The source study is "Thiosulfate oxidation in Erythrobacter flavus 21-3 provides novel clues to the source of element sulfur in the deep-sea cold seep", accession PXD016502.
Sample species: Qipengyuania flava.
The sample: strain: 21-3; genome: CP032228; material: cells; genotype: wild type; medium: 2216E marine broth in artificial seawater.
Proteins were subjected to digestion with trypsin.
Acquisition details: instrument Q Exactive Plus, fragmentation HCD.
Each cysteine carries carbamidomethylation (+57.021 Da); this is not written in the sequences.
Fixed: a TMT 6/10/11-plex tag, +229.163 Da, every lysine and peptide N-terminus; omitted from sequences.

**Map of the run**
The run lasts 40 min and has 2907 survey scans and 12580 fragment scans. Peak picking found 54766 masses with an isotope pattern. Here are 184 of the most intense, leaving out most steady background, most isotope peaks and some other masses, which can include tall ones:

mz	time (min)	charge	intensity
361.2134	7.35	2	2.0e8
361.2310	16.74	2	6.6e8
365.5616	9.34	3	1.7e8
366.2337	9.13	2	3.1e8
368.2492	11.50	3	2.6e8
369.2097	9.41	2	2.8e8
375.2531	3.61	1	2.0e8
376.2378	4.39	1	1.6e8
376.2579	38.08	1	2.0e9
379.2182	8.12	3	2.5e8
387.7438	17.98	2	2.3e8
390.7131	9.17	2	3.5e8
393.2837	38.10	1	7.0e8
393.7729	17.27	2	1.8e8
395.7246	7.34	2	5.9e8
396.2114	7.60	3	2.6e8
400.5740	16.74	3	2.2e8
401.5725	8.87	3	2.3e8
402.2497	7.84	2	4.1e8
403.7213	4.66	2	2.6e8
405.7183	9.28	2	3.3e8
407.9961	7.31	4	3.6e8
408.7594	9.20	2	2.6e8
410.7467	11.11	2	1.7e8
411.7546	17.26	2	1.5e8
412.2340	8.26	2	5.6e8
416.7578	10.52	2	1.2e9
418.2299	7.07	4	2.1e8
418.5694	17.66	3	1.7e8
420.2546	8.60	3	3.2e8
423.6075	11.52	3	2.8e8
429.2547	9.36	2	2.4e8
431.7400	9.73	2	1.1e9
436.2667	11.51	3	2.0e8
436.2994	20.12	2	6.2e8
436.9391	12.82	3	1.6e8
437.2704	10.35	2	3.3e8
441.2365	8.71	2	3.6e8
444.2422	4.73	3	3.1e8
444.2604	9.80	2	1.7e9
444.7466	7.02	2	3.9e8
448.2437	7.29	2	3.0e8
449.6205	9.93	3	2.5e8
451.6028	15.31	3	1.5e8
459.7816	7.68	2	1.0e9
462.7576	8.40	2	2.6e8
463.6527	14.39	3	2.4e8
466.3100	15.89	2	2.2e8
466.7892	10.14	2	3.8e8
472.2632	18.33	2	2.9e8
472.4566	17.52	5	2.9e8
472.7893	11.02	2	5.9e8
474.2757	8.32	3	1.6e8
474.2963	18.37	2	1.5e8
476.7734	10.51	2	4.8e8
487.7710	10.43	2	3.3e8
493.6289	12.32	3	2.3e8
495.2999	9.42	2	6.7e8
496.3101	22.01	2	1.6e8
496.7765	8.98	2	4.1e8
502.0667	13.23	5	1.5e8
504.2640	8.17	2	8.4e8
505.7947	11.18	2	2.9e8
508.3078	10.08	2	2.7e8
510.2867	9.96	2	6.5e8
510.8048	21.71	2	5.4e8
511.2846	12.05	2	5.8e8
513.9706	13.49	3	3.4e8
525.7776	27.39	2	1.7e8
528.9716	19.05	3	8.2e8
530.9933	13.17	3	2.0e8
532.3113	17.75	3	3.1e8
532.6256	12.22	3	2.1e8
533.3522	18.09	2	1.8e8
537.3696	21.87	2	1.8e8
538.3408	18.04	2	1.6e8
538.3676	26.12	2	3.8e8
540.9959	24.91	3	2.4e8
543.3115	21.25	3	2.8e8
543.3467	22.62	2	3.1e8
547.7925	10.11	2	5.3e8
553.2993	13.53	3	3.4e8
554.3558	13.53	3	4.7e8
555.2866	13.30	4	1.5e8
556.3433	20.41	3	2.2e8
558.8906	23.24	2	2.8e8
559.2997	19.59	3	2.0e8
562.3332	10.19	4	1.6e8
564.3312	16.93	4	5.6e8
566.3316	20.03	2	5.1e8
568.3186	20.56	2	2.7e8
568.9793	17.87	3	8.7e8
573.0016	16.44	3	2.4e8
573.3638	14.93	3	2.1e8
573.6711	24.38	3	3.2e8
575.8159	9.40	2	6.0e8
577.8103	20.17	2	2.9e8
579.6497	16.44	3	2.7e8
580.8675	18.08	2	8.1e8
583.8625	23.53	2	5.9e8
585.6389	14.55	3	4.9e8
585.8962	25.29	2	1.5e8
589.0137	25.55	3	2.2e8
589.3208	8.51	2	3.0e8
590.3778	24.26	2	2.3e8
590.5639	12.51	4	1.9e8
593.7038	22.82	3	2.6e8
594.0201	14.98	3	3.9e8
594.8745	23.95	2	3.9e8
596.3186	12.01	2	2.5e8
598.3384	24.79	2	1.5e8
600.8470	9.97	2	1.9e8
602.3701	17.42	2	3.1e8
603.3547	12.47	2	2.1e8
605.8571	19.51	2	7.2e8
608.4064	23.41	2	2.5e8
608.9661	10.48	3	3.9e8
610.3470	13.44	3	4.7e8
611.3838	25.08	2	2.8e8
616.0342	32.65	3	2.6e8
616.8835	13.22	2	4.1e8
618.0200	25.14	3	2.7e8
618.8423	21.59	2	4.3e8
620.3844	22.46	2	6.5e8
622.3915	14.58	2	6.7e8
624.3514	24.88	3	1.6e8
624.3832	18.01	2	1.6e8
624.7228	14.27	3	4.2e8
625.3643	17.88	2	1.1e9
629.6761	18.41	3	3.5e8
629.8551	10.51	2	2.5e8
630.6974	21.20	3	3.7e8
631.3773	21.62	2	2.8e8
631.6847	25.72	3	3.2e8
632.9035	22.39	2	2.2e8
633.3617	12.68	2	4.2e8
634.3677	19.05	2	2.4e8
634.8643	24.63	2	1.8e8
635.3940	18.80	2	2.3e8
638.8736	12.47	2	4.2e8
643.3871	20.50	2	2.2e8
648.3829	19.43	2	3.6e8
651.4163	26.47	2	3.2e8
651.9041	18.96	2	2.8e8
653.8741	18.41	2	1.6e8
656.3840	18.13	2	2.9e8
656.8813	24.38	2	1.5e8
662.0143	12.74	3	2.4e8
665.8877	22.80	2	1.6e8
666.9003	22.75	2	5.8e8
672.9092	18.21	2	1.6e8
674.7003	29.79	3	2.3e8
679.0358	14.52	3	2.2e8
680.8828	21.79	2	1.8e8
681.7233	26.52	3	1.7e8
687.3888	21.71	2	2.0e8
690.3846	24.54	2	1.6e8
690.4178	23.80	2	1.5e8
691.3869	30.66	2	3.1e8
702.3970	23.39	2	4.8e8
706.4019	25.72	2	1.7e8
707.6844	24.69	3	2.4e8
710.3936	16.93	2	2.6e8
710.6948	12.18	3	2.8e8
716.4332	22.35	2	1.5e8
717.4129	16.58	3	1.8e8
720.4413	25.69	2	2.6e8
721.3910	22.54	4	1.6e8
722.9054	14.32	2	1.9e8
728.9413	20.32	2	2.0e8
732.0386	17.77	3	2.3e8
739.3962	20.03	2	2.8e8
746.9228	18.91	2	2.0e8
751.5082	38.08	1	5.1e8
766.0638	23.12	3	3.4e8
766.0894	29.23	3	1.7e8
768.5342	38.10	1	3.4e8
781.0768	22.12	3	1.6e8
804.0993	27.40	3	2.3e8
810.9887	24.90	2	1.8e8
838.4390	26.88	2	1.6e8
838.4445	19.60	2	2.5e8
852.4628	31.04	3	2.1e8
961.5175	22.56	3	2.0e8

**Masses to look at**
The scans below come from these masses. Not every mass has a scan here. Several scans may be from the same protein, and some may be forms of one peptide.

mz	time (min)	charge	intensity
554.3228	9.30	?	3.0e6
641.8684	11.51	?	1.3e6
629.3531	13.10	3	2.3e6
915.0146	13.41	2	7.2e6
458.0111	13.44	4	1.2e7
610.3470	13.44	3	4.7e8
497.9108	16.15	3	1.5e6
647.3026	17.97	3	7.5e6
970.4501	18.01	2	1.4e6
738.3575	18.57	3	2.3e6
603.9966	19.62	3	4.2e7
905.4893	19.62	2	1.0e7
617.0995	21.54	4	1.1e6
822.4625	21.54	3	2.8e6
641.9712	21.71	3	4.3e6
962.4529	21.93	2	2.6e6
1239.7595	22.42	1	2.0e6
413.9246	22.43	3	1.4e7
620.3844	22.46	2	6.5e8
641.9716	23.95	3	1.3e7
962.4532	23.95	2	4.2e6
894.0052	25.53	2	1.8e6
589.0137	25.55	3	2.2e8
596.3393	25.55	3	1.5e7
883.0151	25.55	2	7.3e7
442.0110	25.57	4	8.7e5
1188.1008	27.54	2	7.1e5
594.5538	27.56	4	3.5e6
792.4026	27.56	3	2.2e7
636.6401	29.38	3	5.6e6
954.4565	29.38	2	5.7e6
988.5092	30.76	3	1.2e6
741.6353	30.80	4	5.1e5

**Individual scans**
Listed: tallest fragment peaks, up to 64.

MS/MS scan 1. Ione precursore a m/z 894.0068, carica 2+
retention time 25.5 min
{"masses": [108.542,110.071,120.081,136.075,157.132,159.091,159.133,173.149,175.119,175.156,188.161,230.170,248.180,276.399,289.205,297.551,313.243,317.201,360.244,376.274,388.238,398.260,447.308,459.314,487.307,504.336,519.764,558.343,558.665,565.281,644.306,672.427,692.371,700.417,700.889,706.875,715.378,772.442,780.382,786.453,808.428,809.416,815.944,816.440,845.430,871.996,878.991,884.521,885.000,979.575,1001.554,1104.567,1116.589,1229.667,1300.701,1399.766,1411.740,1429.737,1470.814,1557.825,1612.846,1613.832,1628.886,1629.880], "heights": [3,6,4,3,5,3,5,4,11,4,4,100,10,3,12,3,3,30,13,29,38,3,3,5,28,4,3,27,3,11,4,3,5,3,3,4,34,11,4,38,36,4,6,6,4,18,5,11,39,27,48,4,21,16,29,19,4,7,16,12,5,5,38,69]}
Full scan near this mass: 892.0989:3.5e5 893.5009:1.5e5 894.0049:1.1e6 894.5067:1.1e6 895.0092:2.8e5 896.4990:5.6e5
Proposed peptide: SAVAIDTFINQK with a sodium ion in place of a proton (+21.982 Da) (unlocalised)
Estimated confidence: 0.90
Marked peaks: {"376.274": "y1", "504.336": "y2", "979.575": "y6", "1116.589": "y7", "1229.667": "y8", "1300.701": "y9", "1399.766": "y10", "1470.814": "y11", "317.201": "b1", "388.238": "b2", "487.307": "b3", "558.343": "b4", "808.428": "b6", "1411.740": "b11", "289.205": "a1", "360.244": "a2", "459.314": "a3", "885.000": "p-H2O(2+)", "120.081": "immonium F", "230.170": "whole tag"}

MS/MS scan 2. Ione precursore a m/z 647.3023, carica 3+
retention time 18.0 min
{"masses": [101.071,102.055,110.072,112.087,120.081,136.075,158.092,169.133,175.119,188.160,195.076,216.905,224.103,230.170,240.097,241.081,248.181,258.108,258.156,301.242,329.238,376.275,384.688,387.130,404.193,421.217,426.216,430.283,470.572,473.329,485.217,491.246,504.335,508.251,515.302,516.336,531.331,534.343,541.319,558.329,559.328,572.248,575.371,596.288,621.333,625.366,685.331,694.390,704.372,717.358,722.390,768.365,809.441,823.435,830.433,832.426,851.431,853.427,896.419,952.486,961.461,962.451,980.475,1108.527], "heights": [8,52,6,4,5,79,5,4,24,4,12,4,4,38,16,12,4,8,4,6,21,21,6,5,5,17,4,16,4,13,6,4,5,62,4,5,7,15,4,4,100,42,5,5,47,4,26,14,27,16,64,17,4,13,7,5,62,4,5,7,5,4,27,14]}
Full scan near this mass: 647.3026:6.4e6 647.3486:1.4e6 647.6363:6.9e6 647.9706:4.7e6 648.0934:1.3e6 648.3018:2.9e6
Proposed peptide: VTEYEEQM[Oxidation]LSYM[Oxidation]R
Estimated confidence: 0.99
Marked peaks: {"175.119": "y1", "485.217": "y3", "572.248": "y4", "685.331": "y5", "329.238": "b1", "430.283": "b2", "559.328": "b3", "722.390": "b4", "851.431": "b5", "980.475": "b6", "1108.527": "b7", "158.092": "y1-NH3", "258.156": "y2-CH4SO", "421.217": "y3-CH4SO", "508.251": "y4-CH4SO", "621.333": "y5-CH4SO", "768.365": "y6-CH4SO", "541.319": "b3-H2O", "704.372": "b4-H2O", "301.242": "a1", "531.331": "a3", "694.390": "a4", "823.435": "a5", "952.486": "a6", "240.097": "internal EQ-H2O", "258.108": "internal EQ", "101.071": "immonium Q", "102.055": "immonium E", "112.087": "immonium R-NH3", "136.075": "immonium Y", "230.170": "whole tag"}

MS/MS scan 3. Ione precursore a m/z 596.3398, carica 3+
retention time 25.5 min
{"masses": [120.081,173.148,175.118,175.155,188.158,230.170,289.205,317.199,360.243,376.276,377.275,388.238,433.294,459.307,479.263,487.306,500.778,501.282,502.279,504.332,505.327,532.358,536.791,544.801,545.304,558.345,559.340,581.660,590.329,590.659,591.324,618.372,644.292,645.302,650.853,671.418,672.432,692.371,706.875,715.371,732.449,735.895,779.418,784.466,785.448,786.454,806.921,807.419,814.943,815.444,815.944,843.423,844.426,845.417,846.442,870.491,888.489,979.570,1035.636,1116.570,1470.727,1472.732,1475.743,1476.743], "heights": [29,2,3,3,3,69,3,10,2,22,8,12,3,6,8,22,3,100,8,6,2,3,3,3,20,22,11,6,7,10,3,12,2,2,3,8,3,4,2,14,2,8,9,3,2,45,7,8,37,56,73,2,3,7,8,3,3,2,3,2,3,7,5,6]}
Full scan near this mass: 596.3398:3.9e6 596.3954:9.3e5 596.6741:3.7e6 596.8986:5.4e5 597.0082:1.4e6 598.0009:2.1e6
Same neutral mass as scan 1, at another charge and at about the same time. Shared peaks include that scan's b1, b2, b3, b4, y1, y2, y6 and y7.
Proposed peptide: SAVAIDTFINQK with a sodium ion in place of a proton (+21.982 Da); the site is not settled
Estimated confidence: 0.90
Marked peaks: {"376.276": "y1", "504.332": "y2", "618.372": "y3", "979.570": "y6", "1116.570": "y7", "650.853": "y9(2+)", "735.895": "y11(2+)", "317.199": "b1", "388.238": "b2", "487.306": "b3", "558.345": "b4", "671.418": "b5", "289.205": "a1", "360.243": "a2", "459.307": "a3", "590.329": "p-H2O(3+)", "590.659": "p-NH3(3+)", "120.081": "immonium F", "230.170": "whole tag"}

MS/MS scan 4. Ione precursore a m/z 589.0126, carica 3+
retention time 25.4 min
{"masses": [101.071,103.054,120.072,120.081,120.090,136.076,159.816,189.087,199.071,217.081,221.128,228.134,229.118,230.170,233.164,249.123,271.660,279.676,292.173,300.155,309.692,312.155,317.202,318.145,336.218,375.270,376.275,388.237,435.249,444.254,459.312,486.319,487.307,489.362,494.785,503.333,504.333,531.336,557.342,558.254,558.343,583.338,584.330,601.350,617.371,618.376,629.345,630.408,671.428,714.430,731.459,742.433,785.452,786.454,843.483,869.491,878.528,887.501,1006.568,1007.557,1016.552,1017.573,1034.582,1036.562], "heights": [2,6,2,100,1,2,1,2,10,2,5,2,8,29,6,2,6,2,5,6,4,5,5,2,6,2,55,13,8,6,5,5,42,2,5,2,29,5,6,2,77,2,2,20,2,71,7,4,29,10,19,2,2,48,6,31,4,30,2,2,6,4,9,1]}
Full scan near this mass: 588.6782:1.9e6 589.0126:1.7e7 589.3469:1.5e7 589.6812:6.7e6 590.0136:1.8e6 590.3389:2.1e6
Relative to scan 3, this peptide measures about 21.98 Da lighter. The peaks in common include scan 3's b1, b2, b3, b4, b5, y1, y2 and y3.
Proposed peptide: SAVAIDTFINQK
Estimated confidence: 0.99
Marked peaks: {"376.275": "y1", "504.333": "y2", "618.376": "y3", "309.692": "y3(2+)", "731.459": "y4", "878.528": "y5", "317.202": "b1", "388.237": "b2", "487.307": "b3", "558.343": "b4", "671.428": "b5", "786.454": "b6", "887.501": "b7", "601.350": "y3-NH3", "714.430": "y4-NH3", "869.491": "b7-H2O", "1016.552": "b8-H2O", "459.312": "a3", "583.338": "p-NH3(3+)", "189.087": "internal DT-CO", "199.071": "internal DT-H2O", "217.081": "internal DT", "221.128": "internal TF-CO", "228.134": "internal IN", "229.118": "internal ID", "249.123": "internal TF", "300.155": "internal AID", "101.071": "immonium Q", "120.081": "immonium F", "230.170": "whole tag"}

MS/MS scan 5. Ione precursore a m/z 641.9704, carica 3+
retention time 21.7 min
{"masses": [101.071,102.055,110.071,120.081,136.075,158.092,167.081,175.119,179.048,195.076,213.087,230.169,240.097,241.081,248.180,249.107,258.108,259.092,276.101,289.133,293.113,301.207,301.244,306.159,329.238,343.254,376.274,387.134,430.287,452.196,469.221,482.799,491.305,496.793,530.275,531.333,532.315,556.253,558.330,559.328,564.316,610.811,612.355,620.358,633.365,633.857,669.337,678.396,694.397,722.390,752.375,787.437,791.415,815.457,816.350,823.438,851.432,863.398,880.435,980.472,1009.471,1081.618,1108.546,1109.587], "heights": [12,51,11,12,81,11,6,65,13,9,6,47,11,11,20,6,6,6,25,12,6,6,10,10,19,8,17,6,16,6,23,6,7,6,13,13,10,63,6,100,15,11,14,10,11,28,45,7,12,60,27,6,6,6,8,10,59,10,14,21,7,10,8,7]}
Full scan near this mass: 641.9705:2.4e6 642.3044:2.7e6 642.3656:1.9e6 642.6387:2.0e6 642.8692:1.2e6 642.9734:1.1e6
Compared with scan 2, the neutral mass is about 16.00 Da lighter. The peaks in common include scan 2's b1, b2, b3, b4, b5, b6 and y1. Moved by the same mass: scan 2's y3 to 469.221, y4 to 556.253, y5 to 669.337.
Proposed peptide: VTEYEEQM[Oxidation]LSYMR
Estimated confidence: 0.99
Marked peaks: {"175.119": "y1", "306.159": "y2", "469.221": "y3", "556.253": "y4", "669.337": "y5", "329.238": "b1", "430.287": "b2", "559.328": "b3", "722.390": "b4", "851.432": "b5", "980.472": "b6", "158.092": "y1-NH3", "289.133": "y2-NH3", "452.196": "y3-NH3", "752.375": "y6-CH4SO", "880.435": "y7-CH4SO", "1009.471": "y8-CH4SO", "301.244": "a1", "531.333": "a3", "694.397": "a4", "823.438": "a5", "240.097": "internal EQ-H2O", "241.081": "internal EE-H2O", "258.108": "internal EQ", "259.092": "internal EE", "276.101": "internal QM[Oxidation]", "293.113": "internal EY", "101.071": "immonium Q", "102.055": "immonium E", "136.075": "immonium Y", "230.169": "whole tag"}

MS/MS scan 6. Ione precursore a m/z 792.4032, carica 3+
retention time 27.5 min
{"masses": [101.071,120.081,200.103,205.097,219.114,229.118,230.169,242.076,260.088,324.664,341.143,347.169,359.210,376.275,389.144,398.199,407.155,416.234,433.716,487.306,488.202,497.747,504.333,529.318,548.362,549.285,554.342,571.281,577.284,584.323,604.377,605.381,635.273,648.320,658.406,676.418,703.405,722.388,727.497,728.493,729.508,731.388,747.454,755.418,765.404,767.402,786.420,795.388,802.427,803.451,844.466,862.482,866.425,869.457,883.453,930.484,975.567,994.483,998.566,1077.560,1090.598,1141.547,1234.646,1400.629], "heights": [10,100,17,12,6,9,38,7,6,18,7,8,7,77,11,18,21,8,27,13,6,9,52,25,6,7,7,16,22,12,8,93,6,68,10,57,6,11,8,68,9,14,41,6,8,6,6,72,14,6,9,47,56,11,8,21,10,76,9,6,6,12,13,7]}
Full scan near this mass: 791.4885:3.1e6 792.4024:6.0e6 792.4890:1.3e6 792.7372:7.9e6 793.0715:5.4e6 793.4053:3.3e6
Proposed peptide: EM[Oxidation]AAFAQFGSDLDAATQK
Estimated confidence: 0.99
Marked peaks: {"376.275": "y1", "504.333": "y2", "605.381": "y3", "676.418": "y4", "747.454": "y5", "862.482": "y6", "975.567": "y7", "1090.598": "y8", "1234.646": "y10", "359.210": "b1", "577.284": "b3", "648.320": "b4", "795.388": "b5", "866.425": "b6", "994.483": "b7", "1141.547": "b8", "1400.629": "b11", "487.306": "y2-NH3", "658.406": "y4-H2O", "844.466": "y6-H2O", "584.323": "b4-CH4SO", "731.388": "b5-CH4SO", "802.427": "b6-CH4SO", "930.484": "b7-CH4SO", "1077.560": "b8-CH4SO", "549.285": "a3", "200.103": "internal AQ", "205.097": "internal FG", "219.114": "internal AF", "229.118": "internal DL", "242.076": "internal GSD-H2O", "260.088": "internal GSD", "347.169": "internal FAQ", "407.155": "internal FGSD", "101.071": "immonium Q", "120.081": "immonium F", "230.169": "whole tag"}

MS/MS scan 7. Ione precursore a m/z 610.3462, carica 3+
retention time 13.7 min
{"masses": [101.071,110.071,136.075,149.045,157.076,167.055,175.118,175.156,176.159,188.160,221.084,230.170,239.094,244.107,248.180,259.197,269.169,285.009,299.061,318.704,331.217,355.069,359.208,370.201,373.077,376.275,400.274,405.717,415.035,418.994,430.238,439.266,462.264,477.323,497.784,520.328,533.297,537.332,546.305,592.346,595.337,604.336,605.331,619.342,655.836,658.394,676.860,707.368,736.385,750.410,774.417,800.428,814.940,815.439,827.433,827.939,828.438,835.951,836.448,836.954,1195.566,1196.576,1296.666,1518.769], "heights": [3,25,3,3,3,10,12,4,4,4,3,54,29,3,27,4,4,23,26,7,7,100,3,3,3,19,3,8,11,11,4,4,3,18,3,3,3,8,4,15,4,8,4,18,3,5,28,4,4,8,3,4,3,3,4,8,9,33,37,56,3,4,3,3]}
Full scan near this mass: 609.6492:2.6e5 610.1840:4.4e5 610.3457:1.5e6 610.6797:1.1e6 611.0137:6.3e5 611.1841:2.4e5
Proposed peptide: TTGKFEDDTK
Estimated confidence: 0.98
Marked peaks: {"376.275": "y1", "477.323": "y2", "592.346": "y3", "707.368": "y4", "331.217": "b1", "619.342": "b7(2+)", "676.860": "b8(2+)", "604.336": "p-H2O(3+)", "230.170": "whole tag"}

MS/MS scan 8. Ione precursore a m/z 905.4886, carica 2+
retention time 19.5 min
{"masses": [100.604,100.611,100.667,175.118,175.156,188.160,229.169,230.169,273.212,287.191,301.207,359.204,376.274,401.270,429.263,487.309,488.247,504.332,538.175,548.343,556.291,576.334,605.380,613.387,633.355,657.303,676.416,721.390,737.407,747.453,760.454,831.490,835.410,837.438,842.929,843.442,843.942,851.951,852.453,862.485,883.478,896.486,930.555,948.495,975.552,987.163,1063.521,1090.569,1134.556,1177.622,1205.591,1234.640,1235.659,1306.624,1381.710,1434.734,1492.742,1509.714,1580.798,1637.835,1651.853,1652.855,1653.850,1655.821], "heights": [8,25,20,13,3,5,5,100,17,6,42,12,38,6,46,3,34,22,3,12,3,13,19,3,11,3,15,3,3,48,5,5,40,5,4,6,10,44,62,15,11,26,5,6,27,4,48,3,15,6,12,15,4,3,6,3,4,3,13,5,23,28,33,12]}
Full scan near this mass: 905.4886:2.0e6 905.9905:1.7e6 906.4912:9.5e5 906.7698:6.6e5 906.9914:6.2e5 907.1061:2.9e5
Against scan 6, the neutral mass is about 565.23 Da lighter. Recurring here: that scan's y1, y2, y3, y4, y5, y6 and y10. Shifted by that mass: that scan's b6 to 301.207 (b1 here), b7 to 429.263 (b2 here), b8 to 576.334 (b3 here), b11 to 835.410 (b6 here).
Proposed peptide: AQFGSDLDAATQK
Estimated confidence: 0.99
Marked peaks: {"376.274": "y1", "504.332": "y2", "605.380": "y3", "676.416": "y4", "747.453": "y5", "862.485": "y6", "1177.622": "y9", "1234.640": "y10", "1381.710": "y11", "301.207": "b1", "429.263": "b2", "576.334": "b3", "633.355": "b4", "835.410": "b6", "948.495": "b7", "1063.521": "b8", "1134.556": "b9", "1205.591": "b10", "487.309": "y2-NH3", "1492.742": "y12-NH3", "273.212": "a1", "401.270": "a2", "896.486": "p-H2O(2+)", "230.169": "whole tag"}

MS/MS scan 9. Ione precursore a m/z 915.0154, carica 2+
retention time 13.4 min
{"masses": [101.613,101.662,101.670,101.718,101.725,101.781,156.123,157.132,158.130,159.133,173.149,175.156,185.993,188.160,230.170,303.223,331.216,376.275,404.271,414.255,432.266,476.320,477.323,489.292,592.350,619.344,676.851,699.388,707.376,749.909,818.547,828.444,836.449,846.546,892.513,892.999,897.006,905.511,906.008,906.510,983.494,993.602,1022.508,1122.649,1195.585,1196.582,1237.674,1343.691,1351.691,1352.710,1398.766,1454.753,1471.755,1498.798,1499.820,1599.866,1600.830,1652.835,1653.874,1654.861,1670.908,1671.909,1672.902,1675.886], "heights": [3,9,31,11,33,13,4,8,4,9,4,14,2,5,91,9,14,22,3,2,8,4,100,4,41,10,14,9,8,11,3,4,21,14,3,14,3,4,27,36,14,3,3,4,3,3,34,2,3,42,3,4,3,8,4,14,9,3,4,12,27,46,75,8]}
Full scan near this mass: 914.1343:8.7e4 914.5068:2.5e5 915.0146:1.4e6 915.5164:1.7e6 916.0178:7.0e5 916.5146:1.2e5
The same neutral mass as scan 7, at another charge and at about the same time. Shared peaks include scan 7's b1, b7(2+), b8(2+), y1, y2, y3 and y4.
Proposed peptide: TTGKFEDDTK
Estimated confidence: 0.99
Marked peaks: {"376.275": "y1", "477.323": "y2", "592.350": "y3", "707.376": "y4", "983.494": "y6", "699.388": "y8(2+)", "1498.798": "y9", "749.909": "y9(2+)", "331.216": "b1", "432.266": "b2", "489.292": "b3", "846.546": "b4", "993.602": "b5", "1122.649": "b6", "1237.674": "b7", "619.344": "b7(2+)", "1352.710": "b8", "676.851": "b8(2+)", "414.255": "b2-H2O", "303.223": "a1", "404.271": "a2", "818.547": "a4", "906.008": "p-H2O(2+)", "906.510": "p-NH3(2+)", "230.170": "whole tag"}

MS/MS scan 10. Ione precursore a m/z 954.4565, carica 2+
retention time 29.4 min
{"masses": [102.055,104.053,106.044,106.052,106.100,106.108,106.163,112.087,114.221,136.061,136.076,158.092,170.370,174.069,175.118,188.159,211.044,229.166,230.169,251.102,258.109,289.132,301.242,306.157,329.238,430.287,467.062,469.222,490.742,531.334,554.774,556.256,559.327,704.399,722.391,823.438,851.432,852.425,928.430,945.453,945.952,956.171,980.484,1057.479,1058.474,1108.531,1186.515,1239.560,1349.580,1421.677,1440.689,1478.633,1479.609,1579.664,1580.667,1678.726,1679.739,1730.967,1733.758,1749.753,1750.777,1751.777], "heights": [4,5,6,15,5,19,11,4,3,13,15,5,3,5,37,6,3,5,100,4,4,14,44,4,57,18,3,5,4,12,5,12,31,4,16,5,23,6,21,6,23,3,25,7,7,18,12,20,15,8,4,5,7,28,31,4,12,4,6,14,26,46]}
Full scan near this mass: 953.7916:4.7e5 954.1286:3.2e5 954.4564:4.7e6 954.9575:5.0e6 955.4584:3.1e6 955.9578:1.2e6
Compared with scan 5, this peptide measures about 15.99 Da lighter. The peaks in common include that scan's b3, b4, b5, b6, y1, y2, y3 and y4.
Proposed peptide: VTEYEEQMLSYMR
Estimated confidence: 0.99
Marked peaks: {"175.118": "y1", "306.157": "y2", "469.222": "y3", "556.256": "y4", "928.430": "y7", "1057.479": "y8", "1186.515": "y9", "1349.580": "y10", "1478.633": "y11", "1579.664": "y12", "329.238": "b1", "430.287": "b2", "559.327": "b3", "722.391": "b4", "851.432": "b5", "980.484": "b6", "1108.531": "b7", "1239.560": "b8", "158.092": "y1-NH3", "289.132": "y2-NH3", "1421.677": "b10-H2O", "301.242": "a1", "531.334": "a3", "823.438": "a5", "945.453": "p-H2O(2+)", "945.952": "p-NH3(2+)", "251.102": "internal SY", "258.109": "internal EQ", "102.055": "immonium E", "104.053": "immonium M", "112.087": "immonium R-NH3", "136.076": "immonium Y", "230.169": "whole tag", "1058.474": "y8 13C", "1580.667": "y12 13C"}

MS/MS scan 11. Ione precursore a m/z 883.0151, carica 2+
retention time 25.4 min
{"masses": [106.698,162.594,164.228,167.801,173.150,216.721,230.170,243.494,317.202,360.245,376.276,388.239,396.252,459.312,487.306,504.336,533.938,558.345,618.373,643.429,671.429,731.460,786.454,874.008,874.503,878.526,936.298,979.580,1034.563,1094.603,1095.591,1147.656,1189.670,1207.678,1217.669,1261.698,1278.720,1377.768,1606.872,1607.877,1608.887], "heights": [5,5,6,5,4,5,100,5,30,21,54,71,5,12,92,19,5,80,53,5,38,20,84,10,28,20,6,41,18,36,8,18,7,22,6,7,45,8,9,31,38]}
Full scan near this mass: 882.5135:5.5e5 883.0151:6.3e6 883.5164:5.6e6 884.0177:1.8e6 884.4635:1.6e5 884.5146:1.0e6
The same neutral mass as scan 4, at another charge and at about the same time. Recurring here: that scan's b4, b5, b6, y1, y2, y3, y4 and y5.
Proposed peptide: SAVAIDTFINQK
Estimated confidence: 0.99
Marked peaks: {"376.276": "y1", "504.336": "y2", "618.373": "y3", "731.460": "y4", "878.526": "y5", "979.580": "y6", "1094.603": "y7", "1207.678": "y8", "1278.720": "y9", "317.202": "b1", "388.239": "b2", "487.306": "b3", "558.345": "b4", "671.429": "b5", "786.454": "b6", "1034.563": "b8", "1147.656": "b9", "1261.698": "b10", "1189.670": "y8-H2O", "360.245": "a2", "459.312": "a3", "643.429": "a5", "874.008": "p-H2O(2+)", "874.503": "p-NH3(2+)", "230.170": "whole tag"}

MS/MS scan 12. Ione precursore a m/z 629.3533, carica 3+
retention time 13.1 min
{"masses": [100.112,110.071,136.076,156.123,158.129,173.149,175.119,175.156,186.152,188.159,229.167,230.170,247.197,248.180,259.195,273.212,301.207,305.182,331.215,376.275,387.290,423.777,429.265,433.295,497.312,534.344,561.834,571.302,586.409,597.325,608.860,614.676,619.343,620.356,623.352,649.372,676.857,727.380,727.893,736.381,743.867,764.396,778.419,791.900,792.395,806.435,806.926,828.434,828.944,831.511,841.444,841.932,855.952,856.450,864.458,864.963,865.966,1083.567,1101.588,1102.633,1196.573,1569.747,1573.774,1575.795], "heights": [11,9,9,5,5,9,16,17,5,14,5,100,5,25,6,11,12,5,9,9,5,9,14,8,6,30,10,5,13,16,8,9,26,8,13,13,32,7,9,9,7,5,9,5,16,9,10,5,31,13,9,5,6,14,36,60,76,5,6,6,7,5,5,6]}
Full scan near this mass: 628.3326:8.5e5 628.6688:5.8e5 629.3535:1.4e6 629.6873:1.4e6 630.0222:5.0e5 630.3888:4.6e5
Proposed peptide: none found

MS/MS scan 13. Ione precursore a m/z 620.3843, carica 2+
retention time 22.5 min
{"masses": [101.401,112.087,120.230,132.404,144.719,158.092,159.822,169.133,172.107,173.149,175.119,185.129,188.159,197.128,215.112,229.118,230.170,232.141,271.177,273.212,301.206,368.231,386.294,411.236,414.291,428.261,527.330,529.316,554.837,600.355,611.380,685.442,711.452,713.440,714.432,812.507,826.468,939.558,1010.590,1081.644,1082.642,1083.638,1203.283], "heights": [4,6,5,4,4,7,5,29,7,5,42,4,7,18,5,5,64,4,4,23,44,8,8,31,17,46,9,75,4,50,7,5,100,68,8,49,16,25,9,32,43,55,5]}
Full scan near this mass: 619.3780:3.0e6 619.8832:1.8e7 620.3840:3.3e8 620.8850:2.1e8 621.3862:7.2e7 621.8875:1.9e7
Proposed peptide: AIDALVPVGR
Estimated confidence: 0.99
Marked peaks: {"175.119": "y1", "232.141": "y2", "428.261": "y4", "527.330": "y5", "711.452": "y7", "826.468": "y8", "939.558": "y9", "301.206": "b1", "414.291": "b2", "529.316": "b3", "600.355": "b4", "713.440": "b5", "812.507": "b6", "158.092": "y1-NH3", "215.112": "y2-NH3", "411.236": "y4-NH3", "273.212": "a1", "386.294": "a2", "685.442": "a5", "611.380": "p-H2O(2+)", "169.133": "internal VP-CO", "185.129": "internal AL", "197.128": "internal VP", "229.118": "internal ID", "112.087": "immonium R-NH3", "230.170": "whole tag"}

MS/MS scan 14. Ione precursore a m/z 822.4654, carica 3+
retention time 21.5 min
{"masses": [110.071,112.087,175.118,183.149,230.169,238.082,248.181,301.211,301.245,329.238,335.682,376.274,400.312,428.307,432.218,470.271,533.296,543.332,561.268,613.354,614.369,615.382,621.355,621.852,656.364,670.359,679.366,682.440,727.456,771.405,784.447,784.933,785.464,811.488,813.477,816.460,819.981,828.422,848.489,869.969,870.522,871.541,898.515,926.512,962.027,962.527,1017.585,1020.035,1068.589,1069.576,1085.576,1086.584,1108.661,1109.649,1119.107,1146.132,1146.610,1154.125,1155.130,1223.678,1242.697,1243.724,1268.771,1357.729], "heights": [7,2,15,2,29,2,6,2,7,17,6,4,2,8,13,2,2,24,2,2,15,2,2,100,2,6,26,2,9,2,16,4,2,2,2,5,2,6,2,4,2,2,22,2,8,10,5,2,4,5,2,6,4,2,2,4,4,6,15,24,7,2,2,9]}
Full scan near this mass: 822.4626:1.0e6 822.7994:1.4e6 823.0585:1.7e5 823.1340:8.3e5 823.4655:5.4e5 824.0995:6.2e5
Proposed peptide: VVDALGNPIDGKGPIEGAER
Estimated confidence: 0.99
Marked peaks: {"175.118": "y1", "432.218": "y4", "561.268": "y5", "771.405": "y7", "828.422": "y8", "1242.697": "y10", "621.852": "y10(2+)", "1357.729": "y11", "679.366": "y11(2+)", "784.447": "y13(2+)", "869.969": "y15(2+)", "926.512": "y16(2+)", "962.027": "y17(2+)", "329.238": "b1", "428.307": "b2", "543.332": "b3", "614.369": "b4", "727.456": "b5", "898.515": "b7", "1108.661": "b9", "1223.678": "b10", "1017.585": "b16(2+)", "1146.132": "b19(2+)", "670.359": "y11-H2O(2+)", "301.245": "a1", "400.312": "a2", "870.522": "a7", "816.460": "p-H2O(3+)", "112.087": "immonium R-NH3", "230.169": "whole tag", "962.527": "y17(2+) 13C"}

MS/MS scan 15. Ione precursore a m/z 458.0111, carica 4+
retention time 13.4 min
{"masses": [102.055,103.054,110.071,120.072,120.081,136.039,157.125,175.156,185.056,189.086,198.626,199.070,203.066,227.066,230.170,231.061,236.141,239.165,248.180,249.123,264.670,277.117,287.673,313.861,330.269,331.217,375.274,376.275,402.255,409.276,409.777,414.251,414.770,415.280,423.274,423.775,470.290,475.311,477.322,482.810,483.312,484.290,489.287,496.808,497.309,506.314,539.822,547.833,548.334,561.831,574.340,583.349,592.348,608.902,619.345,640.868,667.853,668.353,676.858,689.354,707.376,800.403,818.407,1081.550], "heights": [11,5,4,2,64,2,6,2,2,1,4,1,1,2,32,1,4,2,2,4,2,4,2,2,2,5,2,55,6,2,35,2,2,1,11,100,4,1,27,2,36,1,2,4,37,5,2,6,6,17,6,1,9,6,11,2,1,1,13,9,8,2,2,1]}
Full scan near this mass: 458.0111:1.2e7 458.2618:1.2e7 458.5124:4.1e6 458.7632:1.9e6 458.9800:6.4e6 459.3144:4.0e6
Same neutral mass as scan 9, at another charge and at about the same time. Recurring here: that scan's b1, b3, b7(2+), b8(2+), y1, y2, y3 and y4.
Proposed peptide: TTGKFEDDTK
Estimated confidence: 0.99
Marked peaks: {"376.275": "y1", "477.322": "y2", "239.165": "y2(2+)", "592.348": "y3", "707.376": "y4", "331.217": "b1", "489.287": "b3", "423.775": "b4(2+)", "497.309": "b5(2+)", "561.831": "b6(2+)", "619.345": "b7(2+)", "676.858": "b8(2+)", "574.340": "y3-H2O", "287.673": "y3-H2O(2+)", "818.407": "y5-H2O", "414.251": "b2-H2O", "414.770": "b4-H2O(2+)", "667.853": "b8-H2O(2+)", "203.066": "internal DD-CO", "231.061": "internal DD", "249.123": "internal FE-CO", "277.117": "internal FE", "102.055": "immonium E", "120.081": "immonium F", "230.170": "whole tag", "668.353": "b8-H2O(2+) 13C"}

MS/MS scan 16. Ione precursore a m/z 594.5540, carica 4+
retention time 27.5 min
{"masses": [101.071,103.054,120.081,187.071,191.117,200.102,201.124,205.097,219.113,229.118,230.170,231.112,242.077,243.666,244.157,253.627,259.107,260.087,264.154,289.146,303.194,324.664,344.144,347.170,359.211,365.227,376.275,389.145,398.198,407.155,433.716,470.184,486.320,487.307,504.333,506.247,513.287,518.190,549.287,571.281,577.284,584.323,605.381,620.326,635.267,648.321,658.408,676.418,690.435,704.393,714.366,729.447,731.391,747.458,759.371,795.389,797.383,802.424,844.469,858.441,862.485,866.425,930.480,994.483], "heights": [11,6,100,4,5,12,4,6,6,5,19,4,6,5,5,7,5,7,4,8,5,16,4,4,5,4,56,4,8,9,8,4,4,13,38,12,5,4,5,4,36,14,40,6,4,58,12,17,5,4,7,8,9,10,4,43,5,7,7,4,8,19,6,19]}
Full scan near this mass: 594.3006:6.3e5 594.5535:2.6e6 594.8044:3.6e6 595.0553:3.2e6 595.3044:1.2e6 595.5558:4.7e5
The same neutral mass as scan 6, in a different charge state and at about the same time. Recurring here: scan 6's b6, b7, y1, y2, y3, y4, y5 and y6.
Proposed peptide: EM[Oxidation]AAFAQFGSDLDAATQK
Estimated confidence: 0.99
Marked peaks: {"376.275": "y1", "504.333": "y2", "605.381": "y3", "303.194": "y3(2+)", "676.418": "y4", "747.458": "y5", "862.485": "y6", "359.211": "b1", "506.247": "b2", "577.284": "b3", "648.321": "b4", "795.389": "b5", "866.425": "b6", "994.483": "b7", "486.320": "y2-H2O", "487.307": "y2-NH3", "244.157": "y2-NH3(2+)", "658.408": "y4-H2O", "729.447": "y5-H2O", "365.227": "y5-H2O(2+)", "844.469": "y6-H2O", "513.287": "b3-CH4SO", "584.323": "b4-CH4SO", "731.391": "b5-CH4SO", "802.424": "b6-CH4SO", "930.480": "b7-CH4SO", "549.287": "a3", "620.326": "a4", "187.071": "internal DA", "191.117": "internal AF-CO", "200.102": "internal AQ", "201.124": "internal DL-CO", "205.097": "internal FG", "219.113": "internal AF", "229.118": "internal DL", "242.077": "internal GSD-H2O", "260.087": "internal GSD", "344.144": "internal DLD", "347.170": "internal FAQ", "407.155": "internal FGSD", "101.071": "immonium Q", "120.081": "immonium F", "230.170": "whole tag"}

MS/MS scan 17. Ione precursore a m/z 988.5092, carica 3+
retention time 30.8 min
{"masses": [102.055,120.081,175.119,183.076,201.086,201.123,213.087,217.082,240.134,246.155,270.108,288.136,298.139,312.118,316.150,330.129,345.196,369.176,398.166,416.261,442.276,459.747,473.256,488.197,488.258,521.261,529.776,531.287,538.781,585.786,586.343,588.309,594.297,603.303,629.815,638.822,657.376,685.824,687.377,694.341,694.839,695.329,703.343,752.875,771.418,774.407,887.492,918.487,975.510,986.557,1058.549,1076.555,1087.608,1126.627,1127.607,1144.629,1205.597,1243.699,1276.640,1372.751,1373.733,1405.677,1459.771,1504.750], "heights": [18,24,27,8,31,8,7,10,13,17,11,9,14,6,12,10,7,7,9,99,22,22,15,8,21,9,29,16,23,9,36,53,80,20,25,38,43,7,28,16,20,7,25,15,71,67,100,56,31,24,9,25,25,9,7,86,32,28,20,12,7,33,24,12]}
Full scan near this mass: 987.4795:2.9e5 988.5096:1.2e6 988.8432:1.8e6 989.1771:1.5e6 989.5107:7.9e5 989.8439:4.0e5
Proposed peptide: DQIANFGTEAEVSEVGTVLSVGDGIAR
Estimated confidence: 0.99
Marked peaks: {"175.119": "y1", "246.155": "y2", "416.261": "y4", "531.287": "y5", "588.309": "y6", "687.377": "y7", "774.407": "y8", "887.492": "y9", "986.557": "y10", "1087.608": "y11", "1144.629": "y12", "1243.699": "y13", "1372.751": "y14", "1459.771": "y15", "345.196": "b1", "473.256": "b2", "586.343": "b3", "657.376": "b4", "771.418": "b5", "918.487": "b6", "975.510": "b7", "1076.555": "b8", "1205.597": "b9", "1276.640": "b10", "1405.677": "b11", "1504.750": "b12", "1126.627": "y12-H2O", "1127.607": "y12-NH3", "1058.549": "b8-H2O", "183.076": "internal EA-H2O", "201.086": "internal EA", "201.123": "internal TV", "217.082": "internal SE", "298.139": "internal EVS-H2O", "312.118": "internal EAE-H2O", "316.150": "internal EVS", "330.129": "internal EAE", "102.055": "immonium E", "120.081": "immonium F"}

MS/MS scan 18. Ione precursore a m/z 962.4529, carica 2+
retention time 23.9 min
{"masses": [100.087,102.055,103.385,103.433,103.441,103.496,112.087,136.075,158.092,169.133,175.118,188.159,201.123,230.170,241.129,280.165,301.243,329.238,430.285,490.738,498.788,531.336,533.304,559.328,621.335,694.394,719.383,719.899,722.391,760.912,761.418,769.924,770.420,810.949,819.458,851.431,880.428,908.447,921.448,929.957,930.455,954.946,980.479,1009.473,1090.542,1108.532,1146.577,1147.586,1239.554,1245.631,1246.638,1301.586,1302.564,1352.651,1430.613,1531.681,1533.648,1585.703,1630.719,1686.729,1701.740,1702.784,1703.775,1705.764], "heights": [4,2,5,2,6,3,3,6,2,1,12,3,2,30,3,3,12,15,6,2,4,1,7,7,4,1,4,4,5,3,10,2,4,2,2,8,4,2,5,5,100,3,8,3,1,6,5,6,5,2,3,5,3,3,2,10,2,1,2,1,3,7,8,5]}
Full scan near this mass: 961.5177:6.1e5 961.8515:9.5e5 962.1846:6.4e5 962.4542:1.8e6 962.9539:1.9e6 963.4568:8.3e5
Same neutral mass as scan 5, at another charge, but 2 min later. A modification may sit on another residue here, which would move the fragments between the two sites. Recurring here: that scan's b1, b2, b3, b4, b5, b6 and y1.
Proposed peptide: VTEYEEQMLSYM[Oxidation]R
Estimated confidence: 0.95
Marked peaks: {"175.118": "y1", "329.238": "b1", "430.285": "b2", "559.328": "b3", "722.391": "b4", "851.431": "b5", "980.479": "b6", "1108.532": "b7", "1352.651": "b9", "158.092": "y1-NH3", "621.335": "y5-CH4SO", "880.428": "y7-CH4SO", "1009.473": "y8-CH4SO", "1301.586": "y10-CH4SO", "1430.613": "y11-CH4SO", "301.243": "a1", "531.336": "a3", "694.394": "a4", "930.455": "p-CH4SO(2+)", "102.055": "immonium E", "112.087": "immonium R-NH3", "136.075": "immonium Y", "230.170": "whole tag"}

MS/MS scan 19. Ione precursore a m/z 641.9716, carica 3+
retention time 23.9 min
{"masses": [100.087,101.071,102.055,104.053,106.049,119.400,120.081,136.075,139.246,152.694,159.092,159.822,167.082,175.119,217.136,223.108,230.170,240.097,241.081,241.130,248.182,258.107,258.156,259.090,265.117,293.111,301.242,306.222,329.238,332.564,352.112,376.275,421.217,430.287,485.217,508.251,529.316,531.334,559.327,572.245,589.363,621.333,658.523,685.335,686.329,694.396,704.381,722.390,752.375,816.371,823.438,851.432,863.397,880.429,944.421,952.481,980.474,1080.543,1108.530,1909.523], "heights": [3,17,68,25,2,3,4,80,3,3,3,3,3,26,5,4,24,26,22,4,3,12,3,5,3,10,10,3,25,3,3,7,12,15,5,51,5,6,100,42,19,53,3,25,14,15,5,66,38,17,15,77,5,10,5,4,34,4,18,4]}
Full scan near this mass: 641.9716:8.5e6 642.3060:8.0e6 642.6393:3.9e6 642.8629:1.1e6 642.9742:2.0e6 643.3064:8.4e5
Same neutral mass as scan 18, at another charge and at about the same time. Recurring here: that scan's b1, b2, b3, b4, b5, b6, b7 and y1.
Proposed peptide: VTEYEEQMLSYM[Oxidation]R
Estimated confidence: 0.99
Marked peaks: {"175.119": "y1", "485.217": "y3", "572.245": "y4", "685.335": "y5", "816.371": "y6", "944.421": "y7", "329.238": "b1", "430.287": "b2", "559.327": "b3", "722.390": "b4", "851.432": "b5", "980.474": "b6", "1108.530": "b7", "258.156": "y2-CH4SO", "421.217": "y3-CH4SO", "508.251": "y4-CH4SO", "621.333": "y5-CH4SO", "752.375": "y6-CH4SO", "880.429": "y7-CH4SO", "704.381": "b4-H2O", "301.242": "a1", "531.334": "a3", "694.396": "a4", "823.438": "a5", "952.481": "a6", "1080.543": "a7", "240.097": "internal EQ-H2O", "241.081": "internal EE-H2O", "258.107": "internal EQ", "259.090": "internal EE", "265.117": "internal EY-CO", "293.111": "internal EY", "101.071": "immonium Q", "102.055": "immonium E", "104.053": "immonium M", "136.075": "immonium Y", "230.170": "whole tag"}

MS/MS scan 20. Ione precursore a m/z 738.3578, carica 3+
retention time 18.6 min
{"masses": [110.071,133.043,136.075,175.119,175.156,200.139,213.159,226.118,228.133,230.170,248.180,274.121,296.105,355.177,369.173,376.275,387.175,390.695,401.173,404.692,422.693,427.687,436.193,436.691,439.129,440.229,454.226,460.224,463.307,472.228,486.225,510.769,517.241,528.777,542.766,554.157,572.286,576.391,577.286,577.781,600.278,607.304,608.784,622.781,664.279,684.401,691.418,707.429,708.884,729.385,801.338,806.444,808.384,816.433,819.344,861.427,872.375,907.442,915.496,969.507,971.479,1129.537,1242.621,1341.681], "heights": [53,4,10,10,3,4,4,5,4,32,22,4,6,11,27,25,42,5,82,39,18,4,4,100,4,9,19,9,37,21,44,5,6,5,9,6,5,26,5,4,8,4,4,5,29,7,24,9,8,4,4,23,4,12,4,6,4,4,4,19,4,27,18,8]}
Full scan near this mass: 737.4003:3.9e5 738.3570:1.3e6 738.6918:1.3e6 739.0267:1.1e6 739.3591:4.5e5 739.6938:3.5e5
Proposed peptide: DN[Deamidated]GM[Oxidation]HAVICYDDLSK
Estimated confidence: 0.98
Marked peaks: {"376.275": "y1", "463.307": "y2", "576.391": "y3", "691.418": "y4", "806.444": "y5", "969.507": "y6", "1129.537": "y7", "1242.621": "y8", "1341.681": "y9", "460.224": "b2", "517.241": "b3", "664.279": "b4", "801.338": "b5", "401.173": "b5(2+)", "872.375": "b6", "436.691": "b6(2+)", "486.225": "b7(2+)", "542.766": "b8(2+)", "622.781": "b9(2+)", "819.344": "b12(2+)", "600.278": "b4-CH4SO", "427.687": "b6-H2O(2+)", "907.442": "b7-CH4SO", "213.159": "internal VI", "274.121": "internal IC", "439.129": "internal CYD", "554.157": "internal CYDD", "110.071": "immonium H", "133.043": "immonium C(cam)", "136.075": "immonium Y", "230.170": "whole tag"}

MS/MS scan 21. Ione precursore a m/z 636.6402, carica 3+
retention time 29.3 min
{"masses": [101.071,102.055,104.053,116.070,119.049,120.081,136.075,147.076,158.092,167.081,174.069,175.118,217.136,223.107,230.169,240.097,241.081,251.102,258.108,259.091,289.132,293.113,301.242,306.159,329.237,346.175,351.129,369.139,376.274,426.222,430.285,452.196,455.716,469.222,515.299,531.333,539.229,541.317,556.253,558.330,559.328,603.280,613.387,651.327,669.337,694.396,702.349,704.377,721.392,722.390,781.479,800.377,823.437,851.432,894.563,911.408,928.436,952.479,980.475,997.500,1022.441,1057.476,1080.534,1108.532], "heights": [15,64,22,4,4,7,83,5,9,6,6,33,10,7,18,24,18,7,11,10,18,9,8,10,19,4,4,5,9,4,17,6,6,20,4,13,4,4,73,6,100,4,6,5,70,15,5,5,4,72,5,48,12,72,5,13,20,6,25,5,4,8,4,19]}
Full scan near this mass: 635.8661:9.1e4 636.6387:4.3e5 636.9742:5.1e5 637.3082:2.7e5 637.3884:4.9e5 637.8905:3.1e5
The same neutral mass as scan 10, in a different charge state and at about the same time. The peaks in common include that scan's b6, b7, y1, y2, y3, y4, y7 and y8.
Proposed peptide: VTEYEEQMLSYMR
Estimated confidence: 0.99
Marked peaks: {"175.118": "y1", "306.159": "y2", "469.222": "y3", "556.253": "y4", "669.337": "y5", "800.377": "y6", "928.436": "y7", "1057.476": "y8", "329.237": "b1", "430.285": "b2", "559.328": "b3", "722.390": "b4", "851.432": "b5", "980.475": "b6", "1108.532": "b7", "158.092": "y1-NH3", "289.132": "y2-NH3", "452.196": "y3-NH3", "539.229": "y4-NH3", "651.327": "y5-H2O", "911.408": "y7-NH3", "455.716": "y7-H2O(2+)", "541.317": "b3-H2O", "704.377": "b4-H2O", "301.242": "a1", "531.333": "a3", "694.396": "a4", "823.437": "a5", "952.479": "a6", "1080.534": "a7", "223.107": "internal SY-CO", "240.097": "internal EQ-H2O", "241.081": "internal EE-H2O", "251.102": "internal SY", "258.108": "internal EQ", "259.091": "internal EE", "293.113": "internal EY", "101.071": "immonium Q", "102.055": "immonium E", "104.053": "immonium M", "136.075": "immonium Y", "230.169": "whole tag"}

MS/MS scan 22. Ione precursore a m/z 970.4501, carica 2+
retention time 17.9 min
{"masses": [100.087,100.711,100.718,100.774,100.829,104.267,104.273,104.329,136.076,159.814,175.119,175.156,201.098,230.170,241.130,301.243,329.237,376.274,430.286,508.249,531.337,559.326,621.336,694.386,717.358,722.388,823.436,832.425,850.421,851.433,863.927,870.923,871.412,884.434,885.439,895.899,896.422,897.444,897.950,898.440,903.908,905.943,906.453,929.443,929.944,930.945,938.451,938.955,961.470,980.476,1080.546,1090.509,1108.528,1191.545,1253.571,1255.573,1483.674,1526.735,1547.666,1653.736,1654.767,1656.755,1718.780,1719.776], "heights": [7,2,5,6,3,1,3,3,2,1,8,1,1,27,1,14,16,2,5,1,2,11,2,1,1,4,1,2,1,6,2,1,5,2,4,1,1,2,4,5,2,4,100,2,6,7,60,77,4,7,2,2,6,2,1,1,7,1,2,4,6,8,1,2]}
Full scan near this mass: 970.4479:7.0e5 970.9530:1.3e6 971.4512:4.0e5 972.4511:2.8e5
Same neutral mass as scan 2, at another charge and at about the same time. Recurring here: that scan's b1, b2, b3, b4, b5, b6, b7 and y1.
Proposed peptide: VTEYEEQM[Oxidation]LSYM[Oxidation]R
Estimated confidence: 0.99
Marked peaks: {"175.119": "y1", "329.237": "b1", "430.286": "b2", "559.326": "b3", "722.388": "b4", "851.433": "b5", "980.476": "b6", "1108.528": "b7", "1255.573": "b8", "508.249": "y4-CH4SO", "621.336": "y5-CH4SO", "896.422": "y7-CH4SO", "1547.666": "y12-CH4SO", "1090.509": "b7-H2O", "301.243": "a1", "531.337": "a3", "823.436": "a5", "938.451": "p-CH4SO(2+)", "136.076": "immonium Y", "230.170": "whole tag", "938.955": "p-CH4SO(2+) 13C"}

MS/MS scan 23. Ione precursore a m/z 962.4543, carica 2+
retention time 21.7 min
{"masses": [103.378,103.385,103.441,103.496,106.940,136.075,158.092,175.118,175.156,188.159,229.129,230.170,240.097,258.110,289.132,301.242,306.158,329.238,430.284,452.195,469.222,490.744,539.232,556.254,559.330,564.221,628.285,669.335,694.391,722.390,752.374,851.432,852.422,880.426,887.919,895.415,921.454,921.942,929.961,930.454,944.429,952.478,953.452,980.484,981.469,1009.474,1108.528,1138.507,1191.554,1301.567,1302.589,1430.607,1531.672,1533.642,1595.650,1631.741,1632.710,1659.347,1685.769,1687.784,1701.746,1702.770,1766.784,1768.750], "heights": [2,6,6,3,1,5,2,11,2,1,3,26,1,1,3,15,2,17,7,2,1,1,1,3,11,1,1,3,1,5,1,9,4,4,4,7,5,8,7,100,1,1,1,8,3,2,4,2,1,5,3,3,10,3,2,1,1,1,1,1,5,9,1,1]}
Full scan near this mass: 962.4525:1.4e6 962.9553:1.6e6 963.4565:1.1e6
The same neutral mass as scan 19, in a different charge state, but 2 min earlier. A modification may sit on another residue here, which would move the fragments between the two sites. Shared peaks include that scan's b2, b3, b4, b5, b6, b7, y1 and y7.
Proposed peptide: VTEYEEQM[Oxidation]LSYMR
Estimated confidence: 0.99
Marked peaks: {"175.118": "y1", "306.158": "y2", "469.222": "y3", "556.254": "y4", "669.335": "y5", "944.429": "y7", "329.238": "b1", "430.284": "b2", "559.330": "b3", "722.390": "b4", "851.432": "b5", "980.484": "b6", "1108.528": "b7", "158.092": "y1-NH3", "289.132": "y2-NH3", "452.195": "y3-NH3", "539.232": "y4-NH3", "752.374": "y6-CH4SO", "880.426": "y7-CH4SO", "1009.474": "y8-CH4SO", "1531.672": "y12-CH4SO", "301.242": "a1", "694.391": "a4", "952.478": "a6", "930.454": "p-CH4SO(2+)", "953.452": "p-H2O(2+)", "136.075": "immonium Y", "230.170": "whole tag"}

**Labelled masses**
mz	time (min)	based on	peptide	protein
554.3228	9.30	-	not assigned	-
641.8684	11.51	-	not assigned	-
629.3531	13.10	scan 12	not assigned	-
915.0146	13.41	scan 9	TTGKFEDDTK	atpA
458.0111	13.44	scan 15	TTGKFEDDTK	atpA
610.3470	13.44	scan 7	TTGKFEDDTK	atpA
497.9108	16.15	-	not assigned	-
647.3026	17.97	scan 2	VTEYEEQM[Oxidation]LSYM[Oxidation]R	atpA
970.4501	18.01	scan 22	VTEYEEQM[Oxidation]LSYM[Oxidation]R	atpA
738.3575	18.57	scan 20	DN[Deamidated]GM[Oxidation]HAVICYDDLSK	atpA
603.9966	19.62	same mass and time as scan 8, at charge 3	AQFGSDLDAATQK	atpA
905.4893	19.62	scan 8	AQFGSDLDAATQK	atpA
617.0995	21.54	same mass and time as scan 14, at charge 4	VVDALGNPIDGKGPIEGAER	atpA
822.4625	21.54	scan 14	VVDALGNPIDGKGPIEGAER	atpA
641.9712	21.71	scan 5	VTEYEEQM[Oxidation]LSYMR	atpA
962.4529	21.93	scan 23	VTEYEEQM[Oxidation]LSYMR	atpA
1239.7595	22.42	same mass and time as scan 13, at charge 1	AIDALVPVGR	atpA
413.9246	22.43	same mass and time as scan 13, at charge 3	AIDALVPVGR	atpA
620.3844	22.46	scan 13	AIDALVPVGR	atpA
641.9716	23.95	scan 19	VTEYEEQMLSYM[Oxidation]R	atpA
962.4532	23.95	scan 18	VTEYEEQMLSYM[Oxidation]R	atpA
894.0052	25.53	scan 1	SAVAIDTFINQK and a sodium ion in place of a proton (+21.982 Da), position not fixed by the fragments	atpA
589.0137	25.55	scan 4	SAVAIDTFINQK	atpA
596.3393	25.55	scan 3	SAVAIDTFINQK with a sodium ion in place of a proton (+21.982 Da); the site is not settled	atpA
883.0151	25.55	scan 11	SAVAIDTFINQK	atpA
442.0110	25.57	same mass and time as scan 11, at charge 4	SAVAIDTFINQK	atpA
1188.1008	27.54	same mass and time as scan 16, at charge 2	EM[Oxidation]AAFAQFGSDLDAATQK	atpA
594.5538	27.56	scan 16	EM[Oxidation]AAFAQFGSDLDAATQK	atpA
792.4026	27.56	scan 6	EM[Oxidation]AAFAQFGSDLDAATQK	atpA
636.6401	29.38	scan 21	VTEYEEQMLSYMR	atpA
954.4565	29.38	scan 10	VTEYEEQMLSYMR	atpA
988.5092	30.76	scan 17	DQIANFGTEAEVSEVGTVLSVGDGIAR	atpA
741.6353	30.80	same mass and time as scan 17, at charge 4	DQIANFGTEAEVSEVGTVLSVGDGIAR	atpA

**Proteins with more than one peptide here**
- Scans 1, 2, 3, 4, 5, 6, 7, 8, 9, 10, 11, 13, 14, 15, 16, 17, 18, 19, 20, 21, 22 and 23: 9 peptides of ATP synthase subunit alpha (atpA, A0A222ESU1, Qipengyuania flava). These scans cover residues 14-40, 107-126, 152-161, 176-187, 259-273, 399-416, 461-473 and 485-494 of its 509 residues.